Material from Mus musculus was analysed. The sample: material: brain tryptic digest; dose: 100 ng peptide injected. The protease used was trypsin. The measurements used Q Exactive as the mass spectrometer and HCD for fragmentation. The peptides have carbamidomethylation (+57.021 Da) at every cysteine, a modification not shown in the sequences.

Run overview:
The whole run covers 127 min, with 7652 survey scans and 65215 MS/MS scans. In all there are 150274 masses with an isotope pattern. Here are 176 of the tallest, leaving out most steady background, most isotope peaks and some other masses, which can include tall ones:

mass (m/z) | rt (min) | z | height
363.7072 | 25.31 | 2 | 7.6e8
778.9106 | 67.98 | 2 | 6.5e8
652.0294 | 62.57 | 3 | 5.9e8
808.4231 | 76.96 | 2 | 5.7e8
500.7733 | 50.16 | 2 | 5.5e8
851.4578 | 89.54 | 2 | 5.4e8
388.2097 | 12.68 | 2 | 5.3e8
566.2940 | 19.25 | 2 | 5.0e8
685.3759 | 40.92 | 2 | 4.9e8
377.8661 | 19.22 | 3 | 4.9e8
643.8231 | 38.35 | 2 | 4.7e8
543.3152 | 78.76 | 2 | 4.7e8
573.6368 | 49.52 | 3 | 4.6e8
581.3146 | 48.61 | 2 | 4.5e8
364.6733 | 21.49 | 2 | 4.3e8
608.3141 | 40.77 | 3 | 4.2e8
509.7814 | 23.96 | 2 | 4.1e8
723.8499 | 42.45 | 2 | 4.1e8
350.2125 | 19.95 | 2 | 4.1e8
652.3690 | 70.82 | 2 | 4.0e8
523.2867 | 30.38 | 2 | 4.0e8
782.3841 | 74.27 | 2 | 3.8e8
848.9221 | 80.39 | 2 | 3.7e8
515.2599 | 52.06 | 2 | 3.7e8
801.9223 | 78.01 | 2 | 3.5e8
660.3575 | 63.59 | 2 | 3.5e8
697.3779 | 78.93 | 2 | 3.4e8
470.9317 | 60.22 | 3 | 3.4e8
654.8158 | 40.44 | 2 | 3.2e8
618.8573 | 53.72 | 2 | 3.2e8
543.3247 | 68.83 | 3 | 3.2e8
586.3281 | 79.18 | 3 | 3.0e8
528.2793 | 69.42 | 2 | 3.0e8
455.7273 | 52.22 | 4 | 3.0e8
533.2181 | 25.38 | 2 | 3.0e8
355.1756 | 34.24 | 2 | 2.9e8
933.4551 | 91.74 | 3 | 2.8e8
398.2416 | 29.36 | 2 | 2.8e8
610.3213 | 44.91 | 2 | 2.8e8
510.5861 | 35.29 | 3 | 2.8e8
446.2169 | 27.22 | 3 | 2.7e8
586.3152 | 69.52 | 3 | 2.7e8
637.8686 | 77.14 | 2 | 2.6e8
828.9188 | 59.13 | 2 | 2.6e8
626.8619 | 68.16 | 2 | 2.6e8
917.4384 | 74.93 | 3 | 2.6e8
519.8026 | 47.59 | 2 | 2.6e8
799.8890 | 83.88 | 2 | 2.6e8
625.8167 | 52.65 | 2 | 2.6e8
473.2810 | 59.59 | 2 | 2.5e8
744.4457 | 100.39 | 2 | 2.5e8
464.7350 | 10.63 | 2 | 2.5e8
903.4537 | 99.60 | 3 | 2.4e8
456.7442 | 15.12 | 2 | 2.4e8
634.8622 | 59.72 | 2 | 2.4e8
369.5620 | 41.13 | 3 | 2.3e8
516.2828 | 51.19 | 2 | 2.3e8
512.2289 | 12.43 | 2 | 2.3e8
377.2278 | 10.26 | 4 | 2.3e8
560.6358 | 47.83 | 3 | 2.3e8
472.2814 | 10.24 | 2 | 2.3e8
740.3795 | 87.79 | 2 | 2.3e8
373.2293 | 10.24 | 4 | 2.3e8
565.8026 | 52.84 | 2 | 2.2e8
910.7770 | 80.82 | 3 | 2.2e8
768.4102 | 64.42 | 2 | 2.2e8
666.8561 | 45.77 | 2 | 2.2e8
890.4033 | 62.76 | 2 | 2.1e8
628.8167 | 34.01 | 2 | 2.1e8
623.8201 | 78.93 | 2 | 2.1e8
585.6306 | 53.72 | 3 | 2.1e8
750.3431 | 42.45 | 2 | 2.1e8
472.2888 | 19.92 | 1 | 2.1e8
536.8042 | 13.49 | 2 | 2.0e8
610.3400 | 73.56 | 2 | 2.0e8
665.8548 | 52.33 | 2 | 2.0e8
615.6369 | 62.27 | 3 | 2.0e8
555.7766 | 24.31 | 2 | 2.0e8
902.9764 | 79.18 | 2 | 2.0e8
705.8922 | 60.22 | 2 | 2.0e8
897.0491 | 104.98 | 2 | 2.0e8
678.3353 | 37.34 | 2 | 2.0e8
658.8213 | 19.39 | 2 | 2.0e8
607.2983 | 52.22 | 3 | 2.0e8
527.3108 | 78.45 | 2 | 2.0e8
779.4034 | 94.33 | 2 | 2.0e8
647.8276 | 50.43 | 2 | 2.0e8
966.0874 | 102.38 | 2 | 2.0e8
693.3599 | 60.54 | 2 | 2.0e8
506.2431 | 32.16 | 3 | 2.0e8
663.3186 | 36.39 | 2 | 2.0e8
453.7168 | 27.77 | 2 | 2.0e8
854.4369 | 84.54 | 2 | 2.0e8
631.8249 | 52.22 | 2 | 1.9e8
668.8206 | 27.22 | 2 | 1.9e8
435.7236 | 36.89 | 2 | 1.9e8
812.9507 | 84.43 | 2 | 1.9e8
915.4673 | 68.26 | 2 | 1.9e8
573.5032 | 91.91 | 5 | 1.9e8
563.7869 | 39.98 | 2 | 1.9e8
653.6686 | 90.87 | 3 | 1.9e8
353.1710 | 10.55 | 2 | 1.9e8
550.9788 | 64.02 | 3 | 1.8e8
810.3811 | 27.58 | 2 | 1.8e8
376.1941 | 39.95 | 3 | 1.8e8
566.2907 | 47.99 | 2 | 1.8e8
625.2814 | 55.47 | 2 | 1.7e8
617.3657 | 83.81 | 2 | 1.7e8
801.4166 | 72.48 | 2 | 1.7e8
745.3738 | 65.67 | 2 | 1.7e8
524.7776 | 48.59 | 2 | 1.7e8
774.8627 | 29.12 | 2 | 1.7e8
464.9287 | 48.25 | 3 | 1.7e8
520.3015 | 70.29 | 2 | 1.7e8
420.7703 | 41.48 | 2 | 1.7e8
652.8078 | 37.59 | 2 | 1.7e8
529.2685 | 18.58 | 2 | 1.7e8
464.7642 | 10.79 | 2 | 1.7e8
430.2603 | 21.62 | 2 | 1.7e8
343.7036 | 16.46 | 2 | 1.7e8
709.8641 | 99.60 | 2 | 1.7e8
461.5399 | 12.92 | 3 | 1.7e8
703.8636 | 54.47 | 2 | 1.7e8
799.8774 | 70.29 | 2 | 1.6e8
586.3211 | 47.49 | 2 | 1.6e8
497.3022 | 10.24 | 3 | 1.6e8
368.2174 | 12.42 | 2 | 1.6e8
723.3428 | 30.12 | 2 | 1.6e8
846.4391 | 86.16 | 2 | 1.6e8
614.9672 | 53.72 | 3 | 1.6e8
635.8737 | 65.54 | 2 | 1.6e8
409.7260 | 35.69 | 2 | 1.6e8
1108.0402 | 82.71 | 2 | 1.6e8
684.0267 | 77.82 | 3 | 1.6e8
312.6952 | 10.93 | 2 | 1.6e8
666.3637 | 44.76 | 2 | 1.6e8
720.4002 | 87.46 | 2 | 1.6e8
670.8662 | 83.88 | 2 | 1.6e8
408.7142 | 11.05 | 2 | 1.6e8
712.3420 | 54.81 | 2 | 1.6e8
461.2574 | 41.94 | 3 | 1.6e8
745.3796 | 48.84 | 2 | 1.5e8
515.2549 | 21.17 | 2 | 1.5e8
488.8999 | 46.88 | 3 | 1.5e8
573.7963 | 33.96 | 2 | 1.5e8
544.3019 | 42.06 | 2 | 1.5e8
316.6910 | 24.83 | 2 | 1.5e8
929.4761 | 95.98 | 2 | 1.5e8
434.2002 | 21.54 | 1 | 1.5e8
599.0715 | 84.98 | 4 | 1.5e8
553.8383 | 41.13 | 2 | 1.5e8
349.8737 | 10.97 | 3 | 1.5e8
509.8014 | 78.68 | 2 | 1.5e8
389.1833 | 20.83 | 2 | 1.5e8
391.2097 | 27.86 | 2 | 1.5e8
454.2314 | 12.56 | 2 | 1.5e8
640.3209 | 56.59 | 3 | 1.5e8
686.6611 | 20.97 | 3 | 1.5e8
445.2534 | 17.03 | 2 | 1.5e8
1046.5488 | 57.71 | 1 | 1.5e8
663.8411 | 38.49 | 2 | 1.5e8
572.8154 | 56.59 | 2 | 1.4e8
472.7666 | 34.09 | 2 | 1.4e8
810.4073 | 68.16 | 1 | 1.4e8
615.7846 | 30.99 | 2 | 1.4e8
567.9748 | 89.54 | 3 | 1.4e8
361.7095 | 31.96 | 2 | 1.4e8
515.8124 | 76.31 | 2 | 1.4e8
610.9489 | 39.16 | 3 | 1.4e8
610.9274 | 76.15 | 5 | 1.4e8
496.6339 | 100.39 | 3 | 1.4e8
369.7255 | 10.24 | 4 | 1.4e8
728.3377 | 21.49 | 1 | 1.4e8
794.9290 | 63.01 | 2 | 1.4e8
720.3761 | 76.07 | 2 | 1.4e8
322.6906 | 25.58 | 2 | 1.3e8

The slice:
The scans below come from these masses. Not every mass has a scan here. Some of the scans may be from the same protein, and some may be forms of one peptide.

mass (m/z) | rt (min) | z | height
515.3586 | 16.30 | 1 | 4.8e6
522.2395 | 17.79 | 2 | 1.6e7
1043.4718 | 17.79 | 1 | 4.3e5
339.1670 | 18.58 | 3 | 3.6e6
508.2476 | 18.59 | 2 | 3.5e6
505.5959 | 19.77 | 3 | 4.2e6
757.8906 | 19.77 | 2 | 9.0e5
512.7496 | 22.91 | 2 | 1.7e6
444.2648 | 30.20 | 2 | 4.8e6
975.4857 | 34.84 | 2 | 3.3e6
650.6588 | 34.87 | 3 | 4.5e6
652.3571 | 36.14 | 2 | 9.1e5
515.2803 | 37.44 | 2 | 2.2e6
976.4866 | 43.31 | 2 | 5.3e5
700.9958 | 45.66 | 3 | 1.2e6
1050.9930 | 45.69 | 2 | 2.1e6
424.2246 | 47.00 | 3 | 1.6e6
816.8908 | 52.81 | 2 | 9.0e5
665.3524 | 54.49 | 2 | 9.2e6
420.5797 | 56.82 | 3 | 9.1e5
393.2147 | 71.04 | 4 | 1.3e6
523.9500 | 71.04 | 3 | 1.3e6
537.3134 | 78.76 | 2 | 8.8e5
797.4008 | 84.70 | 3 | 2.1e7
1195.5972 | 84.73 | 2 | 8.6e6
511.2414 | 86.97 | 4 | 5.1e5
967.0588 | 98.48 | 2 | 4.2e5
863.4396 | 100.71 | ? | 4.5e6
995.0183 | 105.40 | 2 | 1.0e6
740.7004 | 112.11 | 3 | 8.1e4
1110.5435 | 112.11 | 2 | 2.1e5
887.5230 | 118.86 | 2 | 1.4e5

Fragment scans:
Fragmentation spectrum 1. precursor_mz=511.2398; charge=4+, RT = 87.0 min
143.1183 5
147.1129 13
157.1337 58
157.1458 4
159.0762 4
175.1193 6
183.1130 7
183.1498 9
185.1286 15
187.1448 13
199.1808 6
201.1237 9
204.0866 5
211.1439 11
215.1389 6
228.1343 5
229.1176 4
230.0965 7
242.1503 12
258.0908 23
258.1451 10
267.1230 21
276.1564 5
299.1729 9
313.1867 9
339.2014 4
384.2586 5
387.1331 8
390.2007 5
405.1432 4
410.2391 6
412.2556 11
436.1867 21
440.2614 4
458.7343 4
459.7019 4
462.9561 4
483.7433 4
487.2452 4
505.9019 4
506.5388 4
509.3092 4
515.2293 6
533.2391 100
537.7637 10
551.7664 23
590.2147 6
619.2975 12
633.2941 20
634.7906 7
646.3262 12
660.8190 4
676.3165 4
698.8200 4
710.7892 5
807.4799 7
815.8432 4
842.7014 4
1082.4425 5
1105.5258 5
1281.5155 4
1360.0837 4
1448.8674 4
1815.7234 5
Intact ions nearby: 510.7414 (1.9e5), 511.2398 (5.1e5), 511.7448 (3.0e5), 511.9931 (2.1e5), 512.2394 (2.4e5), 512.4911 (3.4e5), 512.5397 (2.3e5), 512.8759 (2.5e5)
Ions assigned: y(1) +K = 147.1129, y(2) +E = 276.1564, y(3) +C = 436.1867, y(4) +P = 533.2391, y(4)++ = 267.1230, y(5) +I = 646.3262, y(13)++ = 815.8432, b(2) +AI = 185.1286, b(3) +G = 242.1503, b(4) +A = 313.1867, b(5) +V = 412.2556, b(6) +P = 509.3092, y(2)-H2O = 258.1451, y(4)-H2O = 515.2293, a(2) = 157.1337, a(5) = 384.2586, internal-PL-CO = 183.1498, internal-PL = 211.1439, internal-GAV = 228.1343, internal-PC-CO = 230.0965, internal-PC = 258.0908, internal-IQG = 299.1729, internal-PCE = 387.1331
Proposed sequence: AIGAVPLIQGEYMIPCEK and an iron(III) ion in place of three protons (+52.911 Da), position not fixed by the fragments (90%)

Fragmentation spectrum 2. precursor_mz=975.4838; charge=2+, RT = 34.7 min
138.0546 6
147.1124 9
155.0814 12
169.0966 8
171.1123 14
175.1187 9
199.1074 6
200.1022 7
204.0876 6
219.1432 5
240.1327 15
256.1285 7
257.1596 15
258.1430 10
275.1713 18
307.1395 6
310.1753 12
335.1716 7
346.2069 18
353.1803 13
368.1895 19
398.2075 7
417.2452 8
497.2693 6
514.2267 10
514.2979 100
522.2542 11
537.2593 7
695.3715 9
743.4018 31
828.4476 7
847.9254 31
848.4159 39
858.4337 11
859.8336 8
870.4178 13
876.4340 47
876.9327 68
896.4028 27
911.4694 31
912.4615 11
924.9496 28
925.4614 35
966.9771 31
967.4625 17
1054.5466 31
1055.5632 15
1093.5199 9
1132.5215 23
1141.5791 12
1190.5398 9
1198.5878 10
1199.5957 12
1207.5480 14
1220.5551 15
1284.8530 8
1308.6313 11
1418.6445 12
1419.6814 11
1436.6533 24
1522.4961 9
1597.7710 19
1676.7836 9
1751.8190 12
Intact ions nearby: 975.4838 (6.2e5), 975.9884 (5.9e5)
Ions assigned: y(1) +K = 147.1124, y(2) +Q = 275.1713, y(3) +A = 346.2069, y(4) +A = 417.2452, y(5) +P = 514.2979, y(7) +TQ = 743.4018, y(8) +D = 858.4337, y(10) +PV = 1054.5466, y(11) +S = 1141.5791, y(12) +G = 1198.5878, y(16) = 1597.7710, y(17)++ +P = 847.9254, y(18)++ +G = 876.4340, y(19)++ +P = 924.9496, b(2) +TP = 199.1074, b(3) +G = 256.1285, b(4) +P = 353.1803, b(6) +PS = 537.2593, b(10) = 896.4028, b(13) +PVD = 1207.5480, b(15) +TQ = 1436.6533, y(2)-H2O = 257.1596, y(2)-NH3 = 258.1430, y(5)-NH3 = 497.2693, b(4)-H2O = 335.1716, b(13)-NH3 = 1190.5398, b(15)-H2O = 1418.6445, a(2) = 171.1123, precursor-NH3++ = 966.9771, internal-PG = 155.0814, internal-PA = 169.0966, internal-AQ = 200.1022, internal-PAA = 240.1327, internal-QPAA = 368.1895, y(18)++ isotope = 876.9327, y(12) isotope = 1199.5957
Proposed sequence: TPGPPSSQGSPVDTQPAAQK (99%)

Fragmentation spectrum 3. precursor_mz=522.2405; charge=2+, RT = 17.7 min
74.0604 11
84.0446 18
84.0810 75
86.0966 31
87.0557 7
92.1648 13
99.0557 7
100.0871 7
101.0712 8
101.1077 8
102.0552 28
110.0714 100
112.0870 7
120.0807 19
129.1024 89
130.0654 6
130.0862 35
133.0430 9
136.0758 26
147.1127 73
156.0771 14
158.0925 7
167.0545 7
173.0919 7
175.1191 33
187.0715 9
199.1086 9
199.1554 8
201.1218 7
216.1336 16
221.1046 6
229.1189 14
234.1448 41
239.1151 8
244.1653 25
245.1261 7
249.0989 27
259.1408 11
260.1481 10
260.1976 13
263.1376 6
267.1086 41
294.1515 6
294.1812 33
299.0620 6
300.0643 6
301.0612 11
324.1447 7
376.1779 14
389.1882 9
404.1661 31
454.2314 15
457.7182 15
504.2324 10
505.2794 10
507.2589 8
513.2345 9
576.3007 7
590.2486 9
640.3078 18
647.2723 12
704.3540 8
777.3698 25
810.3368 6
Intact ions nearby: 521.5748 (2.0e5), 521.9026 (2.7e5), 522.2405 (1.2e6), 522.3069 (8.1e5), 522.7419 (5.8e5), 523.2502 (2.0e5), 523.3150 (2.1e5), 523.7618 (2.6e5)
Ions assigned: y(1) +K = 147.1127, y(2) +S = 234.1448, y(4) +GY = 454.2314, y(5) +W = 640.3078, y(6) +H = 777.3698, y(6)++ = 389.1882, y(7)++ +H = 457.7182, b(2) +[+42.0106]-SH = 267.1086, b(3) +H = 404.1661, b(4) +W = 590.2486, b(5) +G = 647.2723, b(6) +Y = 810.3368, y(1)-H2O = 129.1024, y(1)-NH3 = 130.0862, y(2)-H2O = 216.1336, b(2)-H2O = 249.0989, a(1) = 102.0552, a(2) = 239.1151, a(3) = 376.1779, precursor-H2O++ = 513.2345, internal-HW = 324.1447, imm K-NH3 = 84.0810, imm K = 101.1077, imm H = 110.0714, imm Y = 136.0758
Proposed sequence: [+42.0106]-SHHWGYSK (99%)

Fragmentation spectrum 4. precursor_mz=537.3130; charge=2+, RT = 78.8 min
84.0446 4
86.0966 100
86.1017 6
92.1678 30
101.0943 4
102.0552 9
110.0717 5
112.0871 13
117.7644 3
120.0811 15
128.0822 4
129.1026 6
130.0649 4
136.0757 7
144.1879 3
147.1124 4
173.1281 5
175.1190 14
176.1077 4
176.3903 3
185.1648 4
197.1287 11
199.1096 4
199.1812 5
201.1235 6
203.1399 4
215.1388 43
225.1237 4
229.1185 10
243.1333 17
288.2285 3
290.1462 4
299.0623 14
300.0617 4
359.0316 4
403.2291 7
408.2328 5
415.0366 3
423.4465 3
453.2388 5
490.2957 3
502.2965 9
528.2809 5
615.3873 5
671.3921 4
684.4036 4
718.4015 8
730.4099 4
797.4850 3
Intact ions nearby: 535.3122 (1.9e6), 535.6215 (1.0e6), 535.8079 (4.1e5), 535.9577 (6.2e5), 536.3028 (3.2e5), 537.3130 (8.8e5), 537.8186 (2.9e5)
Ions assigned: y(1) +R = 175.1190, y(2) +D = 290.1462, y(3) +L = 403.2291, y(4) +V = 502.2965, y(5) +L = 615.3873, b(6) = 671.3921, imm Q-NH3 = 84.0446, imm L/I = 86.0966, imm R-NH3 = 112.0871
Proposed sequence: KQMALVLDR (75%)

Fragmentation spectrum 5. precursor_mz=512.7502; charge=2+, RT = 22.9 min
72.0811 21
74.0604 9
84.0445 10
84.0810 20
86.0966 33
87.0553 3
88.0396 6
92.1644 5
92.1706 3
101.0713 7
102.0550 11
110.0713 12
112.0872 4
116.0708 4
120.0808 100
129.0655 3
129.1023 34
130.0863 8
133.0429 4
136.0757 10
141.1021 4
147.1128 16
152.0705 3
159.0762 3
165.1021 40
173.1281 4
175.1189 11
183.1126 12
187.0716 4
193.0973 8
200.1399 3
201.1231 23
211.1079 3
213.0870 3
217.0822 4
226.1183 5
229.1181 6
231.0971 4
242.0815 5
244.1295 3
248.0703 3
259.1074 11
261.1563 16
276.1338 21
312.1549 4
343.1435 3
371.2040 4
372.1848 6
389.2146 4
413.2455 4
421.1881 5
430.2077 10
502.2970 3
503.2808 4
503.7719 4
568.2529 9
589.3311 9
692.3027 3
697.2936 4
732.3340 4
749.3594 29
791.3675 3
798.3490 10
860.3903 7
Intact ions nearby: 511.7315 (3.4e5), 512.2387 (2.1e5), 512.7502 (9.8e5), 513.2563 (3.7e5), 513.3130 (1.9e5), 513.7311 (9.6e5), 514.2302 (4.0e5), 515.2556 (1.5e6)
Ions assigned: y(1) +K = 147.1128, y(2) +N = 261.1563, y(3) +Q = 389.2146, y(4) +L = 502.2970, y(5) +S = 589.3311, y(6) +C = 749.3594, b(2) +FQ = 276.1338, y(1)-H2O = 129.1023, y(1)-NH3 = 130.0863, y(2)-NH3 = 244.1295, y(3)-H2O = 371.2040, y(3)-NH3 = 372.1848, y(6)-NH3 = 732.3340, y(7)-NH3 = 860.3903, y(7)-H2O++ = 430.2077, b(2)-NH3 = 259.1074, internal-SL-CO = 173.1281, internal-SL-H2O = 183.1126, internal-SL = 201.1231, internal-CS = 248.0703, imm Q-NH3 = 84.0445, imm K-NH3 = 84.0810, imm L/I = 86.0966, imm N = 87.0553, imm Q = 101.0713, imm F = 120.0808, imm C(cam) = 133.0429
Proposed sequence: FQCSLQNK (99%)

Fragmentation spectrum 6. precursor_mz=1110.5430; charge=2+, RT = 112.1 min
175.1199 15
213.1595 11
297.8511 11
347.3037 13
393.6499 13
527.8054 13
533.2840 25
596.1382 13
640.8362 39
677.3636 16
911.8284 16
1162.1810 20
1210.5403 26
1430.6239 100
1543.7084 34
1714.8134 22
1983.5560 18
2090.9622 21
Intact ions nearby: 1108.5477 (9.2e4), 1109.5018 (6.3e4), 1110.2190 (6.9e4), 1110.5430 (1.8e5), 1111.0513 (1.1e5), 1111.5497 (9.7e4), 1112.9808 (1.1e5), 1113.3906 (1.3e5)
Ions assigned: y(1) +R = 175.1199, y(4) +NML = 533.2840, y(10) = 1210.5403, y(12) +GY = 1430.6239, y(13) +L = 1543.7084, b(2) +LV = 213.1595, b(6) = 677.3636
Proposed sequence: LVYMGLLGYCTGLMDNMLR (90%)

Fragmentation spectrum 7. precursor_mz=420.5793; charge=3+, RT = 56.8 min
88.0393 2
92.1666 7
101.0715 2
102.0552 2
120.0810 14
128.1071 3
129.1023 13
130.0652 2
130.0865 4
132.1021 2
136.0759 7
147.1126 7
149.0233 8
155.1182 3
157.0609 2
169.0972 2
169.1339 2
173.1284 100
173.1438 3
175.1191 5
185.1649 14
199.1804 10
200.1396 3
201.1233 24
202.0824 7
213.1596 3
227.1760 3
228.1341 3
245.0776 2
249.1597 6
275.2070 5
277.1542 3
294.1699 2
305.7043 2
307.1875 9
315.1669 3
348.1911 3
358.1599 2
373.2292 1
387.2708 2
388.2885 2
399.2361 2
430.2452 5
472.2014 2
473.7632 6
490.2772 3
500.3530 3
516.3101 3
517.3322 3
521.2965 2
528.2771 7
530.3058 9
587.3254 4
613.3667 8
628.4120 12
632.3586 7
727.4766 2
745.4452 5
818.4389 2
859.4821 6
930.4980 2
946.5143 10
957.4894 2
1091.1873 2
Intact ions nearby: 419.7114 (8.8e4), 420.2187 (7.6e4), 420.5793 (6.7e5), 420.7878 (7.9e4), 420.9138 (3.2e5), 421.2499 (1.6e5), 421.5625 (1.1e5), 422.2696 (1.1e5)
Ions assigned: y(1) +K = 147.1126, y(2) +K = 275.2070, y(3) +I = 388.2885, y(4) +E = 517.3322, y(5) +D = 632.3586, y(6) +L = 745.4452, y(6)++ = 373.2292, y(7) +N = 859.4821, y(7)++ = 430.2452, y(8) +S = 946.5143, y(8)++ = 473.7632, y(9)++ +L = 530.3058, b(2) +SL = 201.1233, y(1)-H2O = 129.1023, y(1)-NH3 = 130.0865, y(9)-H2O++ = 521.2965, a(2) = 173.1284, internal-LL-CO = 199.1804, internal-NL-CO = 200.1396, internal-SN = 202.0824, internal-LL = 227.1760, internal-NL = 228.1341, internal-DE = 245.0776, internal-LSN = 315.1669, internal-LDE = 358.1599, internal-NLDE = 472.2014, imm D = 88.0393, imm E = 102.0552
Proposed sequence: SLLSNLDEIKK (99%)
Apparently also in the isolation window: LVQLLVR (2+), giving y(1) = 175.1191, b(2) = 213.1596, y(3) = 387.2708, y(4) = 500.3530, y(5) = 628.4120, y(6) = 727.4766

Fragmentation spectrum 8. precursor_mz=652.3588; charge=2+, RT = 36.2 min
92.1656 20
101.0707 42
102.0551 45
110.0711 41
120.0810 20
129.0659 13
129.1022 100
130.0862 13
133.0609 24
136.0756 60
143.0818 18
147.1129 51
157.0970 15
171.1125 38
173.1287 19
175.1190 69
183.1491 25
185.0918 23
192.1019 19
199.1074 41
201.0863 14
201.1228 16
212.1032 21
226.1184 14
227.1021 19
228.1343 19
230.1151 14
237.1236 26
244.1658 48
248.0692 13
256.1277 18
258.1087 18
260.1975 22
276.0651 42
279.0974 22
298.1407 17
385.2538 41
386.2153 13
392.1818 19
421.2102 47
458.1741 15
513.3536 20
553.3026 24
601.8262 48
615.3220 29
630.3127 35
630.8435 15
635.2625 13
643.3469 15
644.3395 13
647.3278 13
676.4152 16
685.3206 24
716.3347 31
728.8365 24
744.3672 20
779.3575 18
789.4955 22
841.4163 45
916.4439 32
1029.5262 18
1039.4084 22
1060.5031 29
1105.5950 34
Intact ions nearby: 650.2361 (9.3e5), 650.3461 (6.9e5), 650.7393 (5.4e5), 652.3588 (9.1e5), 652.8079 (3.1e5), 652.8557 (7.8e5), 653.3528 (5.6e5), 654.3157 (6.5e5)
Ions assigned: y(1) +R = 175.1190, y(3) +PL = 385.2538, y(4) +K = 513.3536, y(5) +Y = 676.4152, y(6) +L = 789.4955, y(9) +SND = 1105.5950, y(9)++ = 553.3026, y(10)++ +P = 601.8262, b(2) +TP = 199.1074, a(2) = 171.1125, precursor-H2O++ = 643.3469, internal-DLY = 392.1818, imm Y = 136.0756
Proposed sequence: TPSNDLYKPLR (99%)

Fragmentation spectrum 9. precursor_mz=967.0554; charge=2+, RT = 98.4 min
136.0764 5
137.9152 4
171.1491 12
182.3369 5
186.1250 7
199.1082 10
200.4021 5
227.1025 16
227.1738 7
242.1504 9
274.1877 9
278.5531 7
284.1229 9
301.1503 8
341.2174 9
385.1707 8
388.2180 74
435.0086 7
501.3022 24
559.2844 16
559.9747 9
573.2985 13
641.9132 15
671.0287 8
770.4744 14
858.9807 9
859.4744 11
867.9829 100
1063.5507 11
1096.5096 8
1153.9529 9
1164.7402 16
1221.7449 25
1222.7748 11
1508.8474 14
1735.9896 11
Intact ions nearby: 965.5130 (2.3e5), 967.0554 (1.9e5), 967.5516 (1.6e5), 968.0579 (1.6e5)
Ions assigned: y(4) = 388.2180, y(5) +L = 501.3022, y(8) +GLV = 770.4744, y(12) = 1164.7402, y(13) +G = 1221.7449, y(18)++ = 867.9829, y(2)-H2O = 186.1250, y(18)-H2O++ = 858.9807, y(18)-NH3++ = 859.4744, a(2) = 171.1491, internal-PE-CO = 199.1082, internal-PE = 227.1025, internal-LL = 227.1738, internal-PEG = 284.1229, internal-PEGT = 385.1707
Proposed sequence: VVPEGTEGPALLGLVLPSGK (90%)

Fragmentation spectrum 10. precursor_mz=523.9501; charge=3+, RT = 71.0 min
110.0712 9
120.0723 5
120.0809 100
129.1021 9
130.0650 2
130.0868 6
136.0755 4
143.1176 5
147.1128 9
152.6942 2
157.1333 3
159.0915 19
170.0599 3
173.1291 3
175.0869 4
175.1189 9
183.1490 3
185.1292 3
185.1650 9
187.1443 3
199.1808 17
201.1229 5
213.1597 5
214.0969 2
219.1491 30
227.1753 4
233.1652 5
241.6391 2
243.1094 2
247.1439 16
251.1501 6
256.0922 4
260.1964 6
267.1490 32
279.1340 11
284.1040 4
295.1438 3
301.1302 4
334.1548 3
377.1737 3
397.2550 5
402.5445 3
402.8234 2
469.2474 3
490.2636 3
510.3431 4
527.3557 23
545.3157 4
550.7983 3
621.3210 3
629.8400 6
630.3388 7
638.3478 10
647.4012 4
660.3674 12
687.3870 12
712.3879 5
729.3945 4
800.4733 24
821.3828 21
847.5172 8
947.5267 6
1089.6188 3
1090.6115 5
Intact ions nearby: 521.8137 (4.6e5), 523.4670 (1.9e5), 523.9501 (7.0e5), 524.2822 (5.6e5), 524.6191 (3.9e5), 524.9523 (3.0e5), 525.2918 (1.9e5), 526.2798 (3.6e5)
Ions assigned: y(1) +K = 147.1128, y(2) +L = 260.1964, y(3) +H = 397.2550, y(4) +L = 510.3431, y(5) +H = 647.4012, y(7) +SL = 847.5172, y(9) +NQ = 1089.6188, y(9)++ = 545.3157, y(10)++ +W = 638.3478, b(2) +FF = 295.1438, y(1)-H2O = 129.1021, y(1)-NH3 = 130.0868, y(10)-NH3++ = 629.8400, a(2) = 267.1490, internal-SL-CO = 173.1291, internal-SL = 201.1229, internal-NQ = 243.1094, internal-LH = 251.1501, internal-WN = 301.1302, internal-FW = 334.1548, imm H = 110.0712, imm F = 120.0809, imm W = 159.0915, y(10)-NH3++ isotope = 630.3388
Proposed sequence: FFWNQSLHLHLK (99%)

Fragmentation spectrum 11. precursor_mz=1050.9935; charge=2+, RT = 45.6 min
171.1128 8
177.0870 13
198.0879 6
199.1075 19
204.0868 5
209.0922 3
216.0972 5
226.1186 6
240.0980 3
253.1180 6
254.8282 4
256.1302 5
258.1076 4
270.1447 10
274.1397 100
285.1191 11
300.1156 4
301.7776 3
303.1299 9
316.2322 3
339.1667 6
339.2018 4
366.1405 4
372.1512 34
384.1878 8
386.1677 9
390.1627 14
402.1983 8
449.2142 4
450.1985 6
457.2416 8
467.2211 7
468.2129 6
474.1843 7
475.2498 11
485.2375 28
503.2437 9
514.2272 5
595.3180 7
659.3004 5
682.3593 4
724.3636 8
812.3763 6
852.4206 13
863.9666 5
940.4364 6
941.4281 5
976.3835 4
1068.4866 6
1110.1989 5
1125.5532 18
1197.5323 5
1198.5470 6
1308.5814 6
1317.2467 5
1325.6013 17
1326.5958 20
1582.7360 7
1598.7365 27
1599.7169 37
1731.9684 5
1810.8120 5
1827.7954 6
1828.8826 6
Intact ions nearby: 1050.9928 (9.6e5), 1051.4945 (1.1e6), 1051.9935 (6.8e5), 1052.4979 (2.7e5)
Ions assigned: y(2) +TG = 177.0870, y(3) +P = 274.1397, y(4) +Q = 402.1983, y(6) +QE = 659.3004, y(10) = 1125.5532, y(15) = 1598.7365, b(3) +SSQ = 303.1299, b(4) +S = 390.1627, b(5) +L = 503.2437, y(3)-H2O = 256.1302, y(4)-H2O = 384.1878, b(3)-H2O = 285.1191, b(4)-H2O = 372.1512, b(5)-H2O = 485.2375, b(17)-NH3 = 1810.8120, a(5) = 475.2498, internal-PT-CO = 171.1128, internal-SQ-H2O = 198.0879, internal-PT = 199.1075, internal-SQ = 216.0972, internal-PQ = 226.1186, internal-QE-H2O = 240.0980, internal-QE = 258.1076, internal-PQL = 339.2018, internal-QQE = 386.1677, internal-PSDSS = 474.1843, internal-QQEQ = 514.2272, internal-PQLQQ = 595.3180, internal-PQLQQE = 724.3636
Proposed sequence: SSQSLPSDSSPQLQQEQPTG (90%)

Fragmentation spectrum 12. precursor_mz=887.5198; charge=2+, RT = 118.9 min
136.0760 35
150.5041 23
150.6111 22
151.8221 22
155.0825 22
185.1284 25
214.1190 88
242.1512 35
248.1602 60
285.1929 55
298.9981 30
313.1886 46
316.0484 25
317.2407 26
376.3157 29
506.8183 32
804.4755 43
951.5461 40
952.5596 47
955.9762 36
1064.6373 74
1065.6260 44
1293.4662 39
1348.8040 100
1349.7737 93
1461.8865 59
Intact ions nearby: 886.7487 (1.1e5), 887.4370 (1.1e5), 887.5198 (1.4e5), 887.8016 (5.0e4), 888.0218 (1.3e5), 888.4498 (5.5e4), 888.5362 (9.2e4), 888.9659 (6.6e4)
Ions assigned: y(2) +TK = 248.1602, y(8) = 804.4755, y(9) +F = 951.5461, y(10) +I = 1064.6373, y(13) +GNL = 1348.8040, y(14) +L = 1461.8865, b(3) +AAA = 214.1190, b(4) +V = 313.1886, b(10)-H2O = 952.5596, a(4) = 285.1929, internal-AAV = 242.1512
Proposed sequence: AAAVLGNLIFGSLVSITK (90%)

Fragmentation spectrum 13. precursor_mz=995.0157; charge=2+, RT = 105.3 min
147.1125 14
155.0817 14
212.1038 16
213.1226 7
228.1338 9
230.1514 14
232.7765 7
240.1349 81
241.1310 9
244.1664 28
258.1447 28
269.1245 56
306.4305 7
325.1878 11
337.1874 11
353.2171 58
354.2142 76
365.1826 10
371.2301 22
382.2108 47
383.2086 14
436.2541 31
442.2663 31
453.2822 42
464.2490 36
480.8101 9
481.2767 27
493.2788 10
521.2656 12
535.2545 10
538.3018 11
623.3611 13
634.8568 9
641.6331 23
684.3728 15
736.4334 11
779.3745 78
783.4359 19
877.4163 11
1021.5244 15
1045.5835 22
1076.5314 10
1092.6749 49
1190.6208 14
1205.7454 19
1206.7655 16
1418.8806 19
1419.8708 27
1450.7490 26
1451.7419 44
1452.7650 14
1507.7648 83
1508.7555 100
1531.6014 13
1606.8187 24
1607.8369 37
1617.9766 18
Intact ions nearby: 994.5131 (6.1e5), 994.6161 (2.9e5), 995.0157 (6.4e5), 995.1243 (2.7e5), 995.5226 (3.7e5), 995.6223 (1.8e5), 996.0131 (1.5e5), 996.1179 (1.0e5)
Ions assigned: y(1) +K = 147.1125, y(5) = 535.2545, y(7) +PF = 779.3745, y(11) = 1190.6208, y(13) +PY = 1450.7490, y(14) +G = 1507.7648, y(15) +V = 1606.8187, b(2) +GP = 155.0817, b(3) +N = 269.1245, b(4) +I = 382.2108, b(5) +V = 481.2767, b(6) +G = 538.3018, b(4)-NH3 = 365.1826, b(5)-NH3 = 464.2490, b(6)-NH3 = 521.2656, a(3) = 241.1310, a(4) = 354.2142, a(5) = 453.2822, internal-PNI = 325.1878, y(13) isotope = 1451.7419, y(14) isotope = 1508.7555
Proposed sequence: GPNIVGPYGILQPFADAMK picked at isotope +1 (85%)

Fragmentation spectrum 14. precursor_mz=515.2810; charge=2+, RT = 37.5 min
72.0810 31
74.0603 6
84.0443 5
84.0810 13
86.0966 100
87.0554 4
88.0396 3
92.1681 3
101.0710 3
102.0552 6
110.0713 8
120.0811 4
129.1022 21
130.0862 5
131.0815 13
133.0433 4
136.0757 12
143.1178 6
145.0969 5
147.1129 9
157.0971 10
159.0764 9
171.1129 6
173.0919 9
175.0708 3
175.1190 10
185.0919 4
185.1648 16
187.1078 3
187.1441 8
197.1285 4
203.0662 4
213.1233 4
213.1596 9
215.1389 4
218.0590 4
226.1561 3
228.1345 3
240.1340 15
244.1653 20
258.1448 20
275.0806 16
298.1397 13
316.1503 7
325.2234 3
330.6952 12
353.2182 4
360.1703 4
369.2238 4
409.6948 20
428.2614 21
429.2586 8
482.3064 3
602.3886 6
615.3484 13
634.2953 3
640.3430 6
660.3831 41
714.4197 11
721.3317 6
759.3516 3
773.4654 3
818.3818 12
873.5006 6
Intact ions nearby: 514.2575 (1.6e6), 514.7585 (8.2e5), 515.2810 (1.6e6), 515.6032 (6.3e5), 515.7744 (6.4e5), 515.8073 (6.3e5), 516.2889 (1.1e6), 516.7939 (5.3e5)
Ions assigned: y(1) +K = 147.1129, y(2) +P = 244.1653, y(6) = 615.3484, y(7) +V = 714.4197, b(2) +DS = 203.0662, b(3) +I = 316.1503, y(1)-H2O = 129.1022, y(1)-NH3 = 130.0862, y(2)-H2O = 226.1561, b(3)-H2O = 298.1397, a(1) = 88.0396, a(2) = 175.0708, imm V = 72.0810, imm Q-NH3 = 84.0443, imm K-NH3 = 84.0810, imm L/I = 86.0966, imm Q = 101.0710
Proposed sequence: DSIVSVGQPK (99%)

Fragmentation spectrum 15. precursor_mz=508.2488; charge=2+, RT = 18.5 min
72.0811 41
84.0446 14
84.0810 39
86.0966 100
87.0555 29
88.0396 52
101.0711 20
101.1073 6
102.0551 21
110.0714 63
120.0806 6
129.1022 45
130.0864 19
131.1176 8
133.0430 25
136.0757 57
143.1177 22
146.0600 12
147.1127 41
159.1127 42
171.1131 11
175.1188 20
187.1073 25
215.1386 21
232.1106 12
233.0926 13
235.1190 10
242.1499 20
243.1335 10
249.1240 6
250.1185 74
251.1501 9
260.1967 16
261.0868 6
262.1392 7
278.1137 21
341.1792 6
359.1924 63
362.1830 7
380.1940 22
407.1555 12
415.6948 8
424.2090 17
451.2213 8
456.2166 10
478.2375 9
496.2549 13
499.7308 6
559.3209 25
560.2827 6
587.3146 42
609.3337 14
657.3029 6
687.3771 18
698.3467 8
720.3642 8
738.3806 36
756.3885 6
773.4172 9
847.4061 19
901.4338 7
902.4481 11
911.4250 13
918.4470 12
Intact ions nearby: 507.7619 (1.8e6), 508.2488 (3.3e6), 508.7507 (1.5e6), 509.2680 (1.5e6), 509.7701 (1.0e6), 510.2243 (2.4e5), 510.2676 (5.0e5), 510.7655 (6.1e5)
Ions assigned: y(1) +K = 147.1127, y(2) +D = 262.1392, y(3) +P = 359.1924, y(4) +H = 496.2549, y(5) +L = 609.3337, y(6) +E = 738.3806, y(7) +Y = 901.4338, y(7)++ = 451.2213, b(2) +NY = 278.1137, b(3) +E = 407.1555, b(5) +LH = 657.3029, y(1)-H2O = 129.1022, y(1)-NH3 = 130.0864, y(3)-H2O = 341.1792, y(4)-H2O = 478.2375, y(6)-H2O = 720.3642, b(2)-NH3 = 261.0868, a(1) = 87.0555, a(2) = 250.1185, precursor-NH3++ = 499.7308, internal-EL-CO = 215.1386, internal-HP = 235.1190, internal-EL = 243.1335, internal-LH = 251.1501, internal-ELH-H2O = 362.1830, internal-ELH = 380.1940, imm E-H2O = 84.0446, imm K-NH3 = 84.0810, imm L/I = 86.0966, imm D = 88.0396, imm K = 101.1073, imm E = 102.0551, imm H = 110.0714, imm Y = 136.0757
Proposed sequence: NYELHPDK (99%)

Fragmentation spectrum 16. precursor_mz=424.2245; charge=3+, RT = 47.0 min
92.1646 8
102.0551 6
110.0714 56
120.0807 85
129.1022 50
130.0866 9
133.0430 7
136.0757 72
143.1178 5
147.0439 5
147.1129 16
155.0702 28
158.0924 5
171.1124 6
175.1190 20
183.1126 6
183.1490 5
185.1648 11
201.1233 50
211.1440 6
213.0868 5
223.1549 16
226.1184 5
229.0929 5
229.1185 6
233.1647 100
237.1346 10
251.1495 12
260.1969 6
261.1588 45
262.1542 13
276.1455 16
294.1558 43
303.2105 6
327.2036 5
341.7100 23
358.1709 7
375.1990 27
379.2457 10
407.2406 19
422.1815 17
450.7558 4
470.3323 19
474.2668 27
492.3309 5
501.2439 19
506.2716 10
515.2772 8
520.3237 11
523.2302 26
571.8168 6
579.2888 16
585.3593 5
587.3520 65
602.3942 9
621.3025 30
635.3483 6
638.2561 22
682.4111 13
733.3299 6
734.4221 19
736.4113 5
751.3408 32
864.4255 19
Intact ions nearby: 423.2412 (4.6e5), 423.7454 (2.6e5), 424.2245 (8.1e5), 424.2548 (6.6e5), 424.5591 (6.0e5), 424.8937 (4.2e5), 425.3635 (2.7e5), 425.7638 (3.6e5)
Ions assigned: y(1) +R = 175.1190, y(2) +S = 262.1542, y(3) +C = 422.1815, y(4) +T = 523.2302, y(5) +D = 638.2561, y(6) +L = 751.3408, y(7) +I = 864.4255, y(8)++ +H = 501.2439, y(10)++ +GV = 579.2888, b(2) +LG = 171.1124, b(4) +VH = 407.2406, b(5) +I = 520.3237, y(1)-NH3 = 158.0924, y(6)-H2O = 733.3299, a(2) = 143.1178, a(4) = 379.2457, a(5) = 492.3309, internal-GVH = 294.1558, imm H = 110.0714, imm C(cam) = 133.0430
Proposed sequence: LGVHILDTCSR (99%)

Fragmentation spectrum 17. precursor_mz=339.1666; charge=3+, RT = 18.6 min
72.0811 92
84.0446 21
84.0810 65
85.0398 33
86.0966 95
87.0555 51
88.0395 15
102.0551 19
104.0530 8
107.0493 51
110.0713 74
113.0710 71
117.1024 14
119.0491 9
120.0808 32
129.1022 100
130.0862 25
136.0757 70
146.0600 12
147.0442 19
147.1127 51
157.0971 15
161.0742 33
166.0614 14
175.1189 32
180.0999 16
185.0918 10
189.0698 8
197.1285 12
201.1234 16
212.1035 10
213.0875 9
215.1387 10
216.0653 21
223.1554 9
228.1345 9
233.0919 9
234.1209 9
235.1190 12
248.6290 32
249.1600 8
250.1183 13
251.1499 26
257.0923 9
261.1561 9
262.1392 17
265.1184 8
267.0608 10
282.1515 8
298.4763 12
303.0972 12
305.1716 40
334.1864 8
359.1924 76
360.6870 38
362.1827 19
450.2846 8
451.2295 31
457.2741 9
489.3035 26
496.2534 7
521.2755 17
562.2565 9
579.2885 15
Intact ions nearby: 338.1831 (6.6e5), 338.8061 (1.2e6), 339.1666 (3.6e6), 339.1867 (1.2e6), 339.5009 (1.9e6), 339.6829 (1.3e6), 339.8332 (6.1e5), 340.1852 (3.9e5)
The same neutral mass as scan 15, in a different charge state and at about the same time. The peaks in common include that scan's y(1), y(2), y(3) and y(4).
Ions assigned: y(1) +K = 147.1127, y(2) +D = 262.1392, y(3) +P = 359.1924, y(3)++ = 180.0999, y(4) +H = 496.2534, y(4)++ = 248.6290, y(5)++ +L = 305.1716, y(1)-H2O = 129.1022, y(1)-NH3 = 130.0862, y(6)-H2O++ = 360.6870, a(1) = 87.0555, a(2) = 250.1183, imm E-H2O = 84.0446, imm K-NH3 = 84.0810, imm L/I = 86.0966, imm D = 88.0395, imm E = 102.0551, imm H = 110.0713, imm Y = 136.0757
Proposed sequence: NYELHPDK (99%)

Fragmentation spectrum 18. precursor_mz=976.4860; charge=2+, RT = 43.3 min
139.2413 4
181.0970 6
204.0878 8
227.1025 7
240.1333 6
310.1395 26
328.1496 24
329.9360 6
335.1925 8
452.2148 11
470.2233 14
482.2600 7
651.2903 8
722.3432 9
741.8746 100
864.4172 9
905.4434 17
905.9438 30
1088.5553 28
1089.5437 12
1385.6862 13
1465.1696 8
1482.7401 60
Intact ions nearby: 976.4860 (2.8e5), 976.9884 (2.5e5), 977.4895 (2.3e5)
Ions assigned: y(3) +TSK = 335.1925, y(12) = 1088.5553, y(15) +PEA = 1385.6862, y(16) +P = 1482.7401, y(16)++ = 741.8746, y(19)++ +PTE = 905.4434, b(3) +AAP = 240.1333, b(5) +TE = 470.2233, b(5)-H2O = 452.2148, internal-EP = 227.1025, internal-PTE-H2O = 310.1395, internal-PTE = 328.1496, y(19)++ isotope = 905.9438
Proposed sequence: AAPTEPPEAPEATAAGGVTSK (90%)

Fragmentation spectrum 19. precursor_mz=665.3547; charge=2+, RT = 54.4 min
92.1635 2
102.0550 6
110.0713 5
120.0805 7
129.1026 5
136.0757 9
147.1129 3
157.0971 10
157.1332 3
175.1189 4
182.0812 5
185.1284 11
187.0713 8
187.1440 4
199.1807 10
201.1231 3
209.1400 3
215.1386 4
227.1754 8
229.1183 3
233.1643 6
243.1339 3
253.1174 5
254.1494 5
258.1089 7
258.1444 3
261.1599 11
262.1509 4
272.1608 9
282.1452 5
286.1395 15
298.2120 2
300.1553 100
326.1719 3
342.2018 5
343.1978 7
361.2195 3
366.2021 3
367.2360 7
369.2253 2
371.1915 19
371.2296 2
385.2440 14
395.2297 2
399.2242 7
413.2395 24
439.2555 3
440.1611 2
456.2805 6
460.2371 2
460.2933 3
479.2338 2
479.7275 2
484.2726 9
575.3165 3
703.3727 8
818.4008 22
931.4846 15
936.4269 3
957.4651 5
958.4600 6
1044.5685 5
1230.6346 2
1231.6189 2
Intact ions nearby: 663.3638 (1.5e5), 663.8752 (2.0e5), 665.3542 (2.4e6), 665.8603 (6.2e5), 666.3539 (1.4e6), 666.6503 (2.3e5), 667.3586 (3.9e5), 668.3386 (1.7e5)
Ions assigned: y(1) +R = 175.1189, y(2) +S = 262.1509, y(3) +V = 361.2195, y(5) +DV = 575.3165, y(6) +Q = 703.3727, y(7) +D = 818.4008, y(8) +L = 931.4846, y(9) +L = 1044.5685, y(11) +GE = 1230.6346, b(2) +VG = 157.0971, b(3) +E = 286.1395, b(4) +L = 399.2242, a(2) = 129.1026, a(3) = 258.1444, a(4) = 371.2296, internal-GEL-H2O = 282.1452, internal-GEL = 300.1553, internal-LLD = 342.2018, internal-GELL = 413.2395, imm E = 102.0550
Proposed sequence: VGELLDQDVVSR (99%)

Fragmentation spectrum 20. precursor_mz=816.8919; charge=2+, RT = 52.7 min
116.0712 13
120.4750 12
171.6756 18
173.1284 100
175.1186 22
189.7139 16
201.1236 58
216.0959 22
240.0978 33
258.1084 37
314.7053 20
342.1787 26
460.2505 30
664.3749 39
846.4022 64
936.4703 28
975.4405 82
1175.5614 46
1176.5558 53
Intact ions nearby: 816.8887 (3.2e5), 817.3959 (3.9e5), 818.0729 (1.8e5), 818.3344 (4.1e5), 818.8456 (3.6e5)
Ions assigned: y(1) +R = 175.1186, y(4) +GLN[+0.9840] = 460.2505, y(7) +QEE = 846.4022, y(8) +E = 975.4405, y(10) +SI = 1175.5614, b(2) +SI = 201.1236, a(2) = 173.1284, internal-EQ-H2O = 240.0978, internal-EQ = 258.1084, y(10) isotope = 1176.5558
Proposed sequence: SIEQSIEQEEGLN[+0.9840]R (85%)

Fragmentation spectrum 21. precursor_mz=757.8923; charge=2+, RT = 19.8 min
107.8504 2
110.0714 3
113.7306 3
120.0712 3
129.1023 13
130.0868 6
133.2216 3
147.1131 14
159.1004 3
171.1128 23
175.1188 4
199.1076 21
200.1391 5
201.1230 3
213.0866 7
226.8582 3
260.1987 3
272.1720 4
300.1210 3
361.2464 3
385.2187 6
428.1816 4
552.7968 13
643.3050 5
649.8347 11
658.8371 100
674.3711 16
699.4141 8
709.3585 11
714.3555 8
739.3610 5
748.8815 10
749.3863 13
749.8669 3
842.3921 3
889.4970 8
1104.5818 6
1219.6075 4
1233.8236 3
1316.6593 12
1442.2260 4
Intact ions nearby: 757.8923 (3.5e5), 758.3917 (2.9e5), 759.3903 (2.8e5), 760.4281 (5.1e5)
Ions assigned: y(1) +K = 147.1131, y(2) +L = 260.1987, y(3) +T = 361.2464, y(6) +PSE = 674.3711, y(8) +SK = 889.4970, y(10) +SQ = 1104.5818, y(10)++ = 552.7968, y(11) +D = 1219.6075, y(12) +P = 1316.6593, y(12)++ = 658.8371, y(13)++ +T = 709.3585, b(2) +PT = 199.1076, y(1)-H2O = 129.1023, y(1)-NH3 = 130.0868, y(12)-H2O++ = 649.8347, a(2) = 171.1128, precursor-H2O++ = 748.8815, precursor-NH3++ = 749.3863, internal-PD = 213.0866, internal-PDS = 300.1210, internal-PDSQSK = 643.3050
Proposed sequence: PTPDSQSKPSETLK (99%)

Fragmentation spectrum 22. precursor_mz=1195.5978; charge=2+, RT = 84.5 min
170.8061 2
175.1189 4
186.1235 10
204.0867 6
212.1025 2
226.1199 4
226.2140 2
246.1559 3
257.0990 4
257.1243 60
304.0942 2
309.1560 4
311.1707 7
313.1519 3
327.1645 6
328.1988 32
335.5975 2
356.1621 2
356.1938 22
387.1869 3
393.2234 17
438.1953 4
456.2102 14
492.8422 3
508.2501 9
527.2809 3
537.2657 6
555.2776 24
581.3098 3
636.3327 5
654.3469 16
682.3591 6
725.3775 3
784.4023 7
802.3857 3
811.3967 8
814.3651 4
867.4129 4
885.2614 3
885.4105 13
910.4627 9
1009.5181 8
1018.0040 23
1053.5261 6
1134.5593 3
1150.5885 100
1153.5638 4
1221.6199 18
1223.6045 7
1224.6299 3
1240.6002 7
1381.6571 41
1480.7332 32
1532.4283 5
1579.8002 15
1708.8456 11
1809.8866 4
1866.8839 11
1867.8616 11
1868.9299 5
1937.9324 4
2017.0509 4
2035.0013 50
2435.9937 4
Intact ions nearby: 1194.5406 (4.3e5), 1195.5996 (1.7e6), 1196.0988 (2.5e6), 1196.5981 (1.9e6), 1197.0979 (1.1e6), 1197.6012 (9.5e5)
Ions assigned: y(1) +R = 175.1189, y(2) +A = 246.1559, y(3) +F = 393.2234, y(4) +D = 508.2501, y(6) +YI = 784.4023, y(9) +PTA = 1053.5261, y(10) +P = 1150.5885, y(11) +A = 1221.6199, y(12) +C = 1381.6571, y(13) +V = 1480.7332, y(14) +V = 1579.8002, y(15) +E = 1708.8456, y(16) +T = 1809.8866, y(17) +G = 1866.8839, y(18) +A = 1937.9324, y(19) +P = 2035.0013, y(19)++ = 1018.0040, b(3) +AAN = 257.1243, b(4) +V = 356.1938, b(7) +PAG = 581.3098, b(8) +T = 682.3591, b(9) +E = 811.3967, b(10) +V = 910.4627, b(11) +V = 1009.5181, b(13) +CA = 1240.6002, a(4) = 328.1988, internal-PAG = 226.1199, internal-NVP = 311.1707, internal-PAGT = 327.1645, internal-GTEV = 387.1869, internal-PAGTE = 456.2102, internal-PAGTEV = 555.2776
Proposed sequence: AANVPAGTEVVCAPPTAYIDFAR (99%)

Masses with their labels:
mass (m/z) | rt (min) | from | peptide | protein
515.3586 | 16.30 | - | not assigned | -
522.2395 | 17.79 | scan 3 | [+42.0106]-SHHWGYSK | Ca2
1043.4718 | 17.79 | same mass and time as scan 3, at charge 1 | [+42.0106]-SHHWGYSK | Ca2
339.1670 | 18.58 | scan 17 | NYELHPDK | Ctsd
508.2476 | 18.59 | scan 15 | NYELHPDK | Ctsd
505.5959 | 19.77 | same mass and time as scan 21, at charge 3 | PTPDSQSKPSETLK | Synj1
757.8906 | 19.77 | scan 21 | PTPDSQSKPSETLK | Synj1
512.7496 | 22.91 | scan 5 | FQCSLQNK | Grm3
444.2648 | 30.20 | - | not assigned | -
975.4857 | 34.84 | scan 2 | TPGPPSSQGSPVDTQPAAQK | Synj1
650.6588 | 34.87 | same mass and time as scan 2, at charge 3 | TPGPPSSQGSPVDTQPAAQK | Synj1
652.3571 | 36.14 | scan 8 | TPSNDLYKPLR | Pdcd6ip
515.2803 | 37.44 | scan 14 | DSIVSVGQPK | Sv2c
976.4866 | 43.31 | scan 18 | AAPTEPPEAPEATAAGGVTSK | Tkfc
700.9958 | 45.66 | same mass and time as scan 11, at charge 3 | SSQSLPSDSSPQLQQEQPTG | Synj1
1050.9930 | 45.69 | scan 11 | SSQSLPSDSSPQLQQEQPTG | Synj1
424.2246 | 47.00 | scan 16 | LGVHILDTCSR | Grm3
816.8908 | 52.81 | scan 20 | SIEQSIEQEEGLN[+0.9840]R | Stx1a
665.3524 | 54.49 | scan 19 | VGELLDQDVVSR | Adprs
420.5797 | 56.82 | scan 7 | SLLSNLDEIKK | Pdcd6ip
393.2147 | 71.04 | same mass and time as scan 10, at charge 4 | FFWNQSLHLHLK | Synj1
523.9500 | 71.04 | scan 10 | FFWNQSLHLHLK | Synj1
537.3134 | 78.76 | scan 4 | KQMALVLDR (uncertain) | Tkfc, if the peptide is right
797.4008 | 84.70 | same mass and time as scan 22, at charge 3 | AANVPAGTEVVCAPPTAYIDFAR | Tpi1
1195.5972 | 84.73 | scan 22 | AANVPAGTEVVCAPPTAYIDFAR | Tpi1
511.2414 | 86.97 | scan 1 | AIGAVPLIQGEYMIPCEK + an iron(III) ion in place of three protons (+52.911 Da) (site open) | Ctsd
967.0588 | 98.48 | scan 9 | VVPEGTEGPALLGLVLPSGK | Epb41l1
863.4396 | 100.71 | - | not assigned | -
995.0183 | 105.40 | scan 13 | GPNIVGPYGILQPFADAMK picked at isotope +1 | Mtnd1
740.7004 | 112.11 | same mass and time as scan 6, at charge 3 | LVYMGLLGYCTGLMDNMLR | Ndufc2
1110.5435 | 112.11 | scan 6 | LVYMGLLGYCTGLMDNMLR | Ndufc2
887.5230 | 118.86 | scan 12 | AAAVLGNLIFGSLVSITK | Sv2c

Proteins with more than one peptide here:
- Scans 1, 15 and 17: 2 peptides of Cathepsin D (Ctsd, P18242). These scans cover residues 312-329 and 344-351 of its 410 residues.
- Scans 2, 10, 11 and 21: 4 peptides of Synaptojanin-1 (Synj1, Q8CHC4). These scans cover residues 158-169, 1075-1094, 1216-1229 and 1290-1309 of its 1574 residues.
- Scans 5 and 16: 2 peptides of Metabotropic glutamate receptor 3 (Grm3, Q9QYS2). These scans cover residues 91-101 and 359-366 of its 879 residues.
- Scans 7 and 8: 2 peptides of Programmed cell death 6-interacting protein (Pdcd6ip, Q9WU78). These scans cover residues 479-489 and 554-564 of its 869 residues.
- Scans 12 and 14: 2 peptides of Synaptic vesicle glycoprotein 2C (Sv2c, Q69ZS6). These scans cover residues 104-113 and 680-697 of its 727 residues.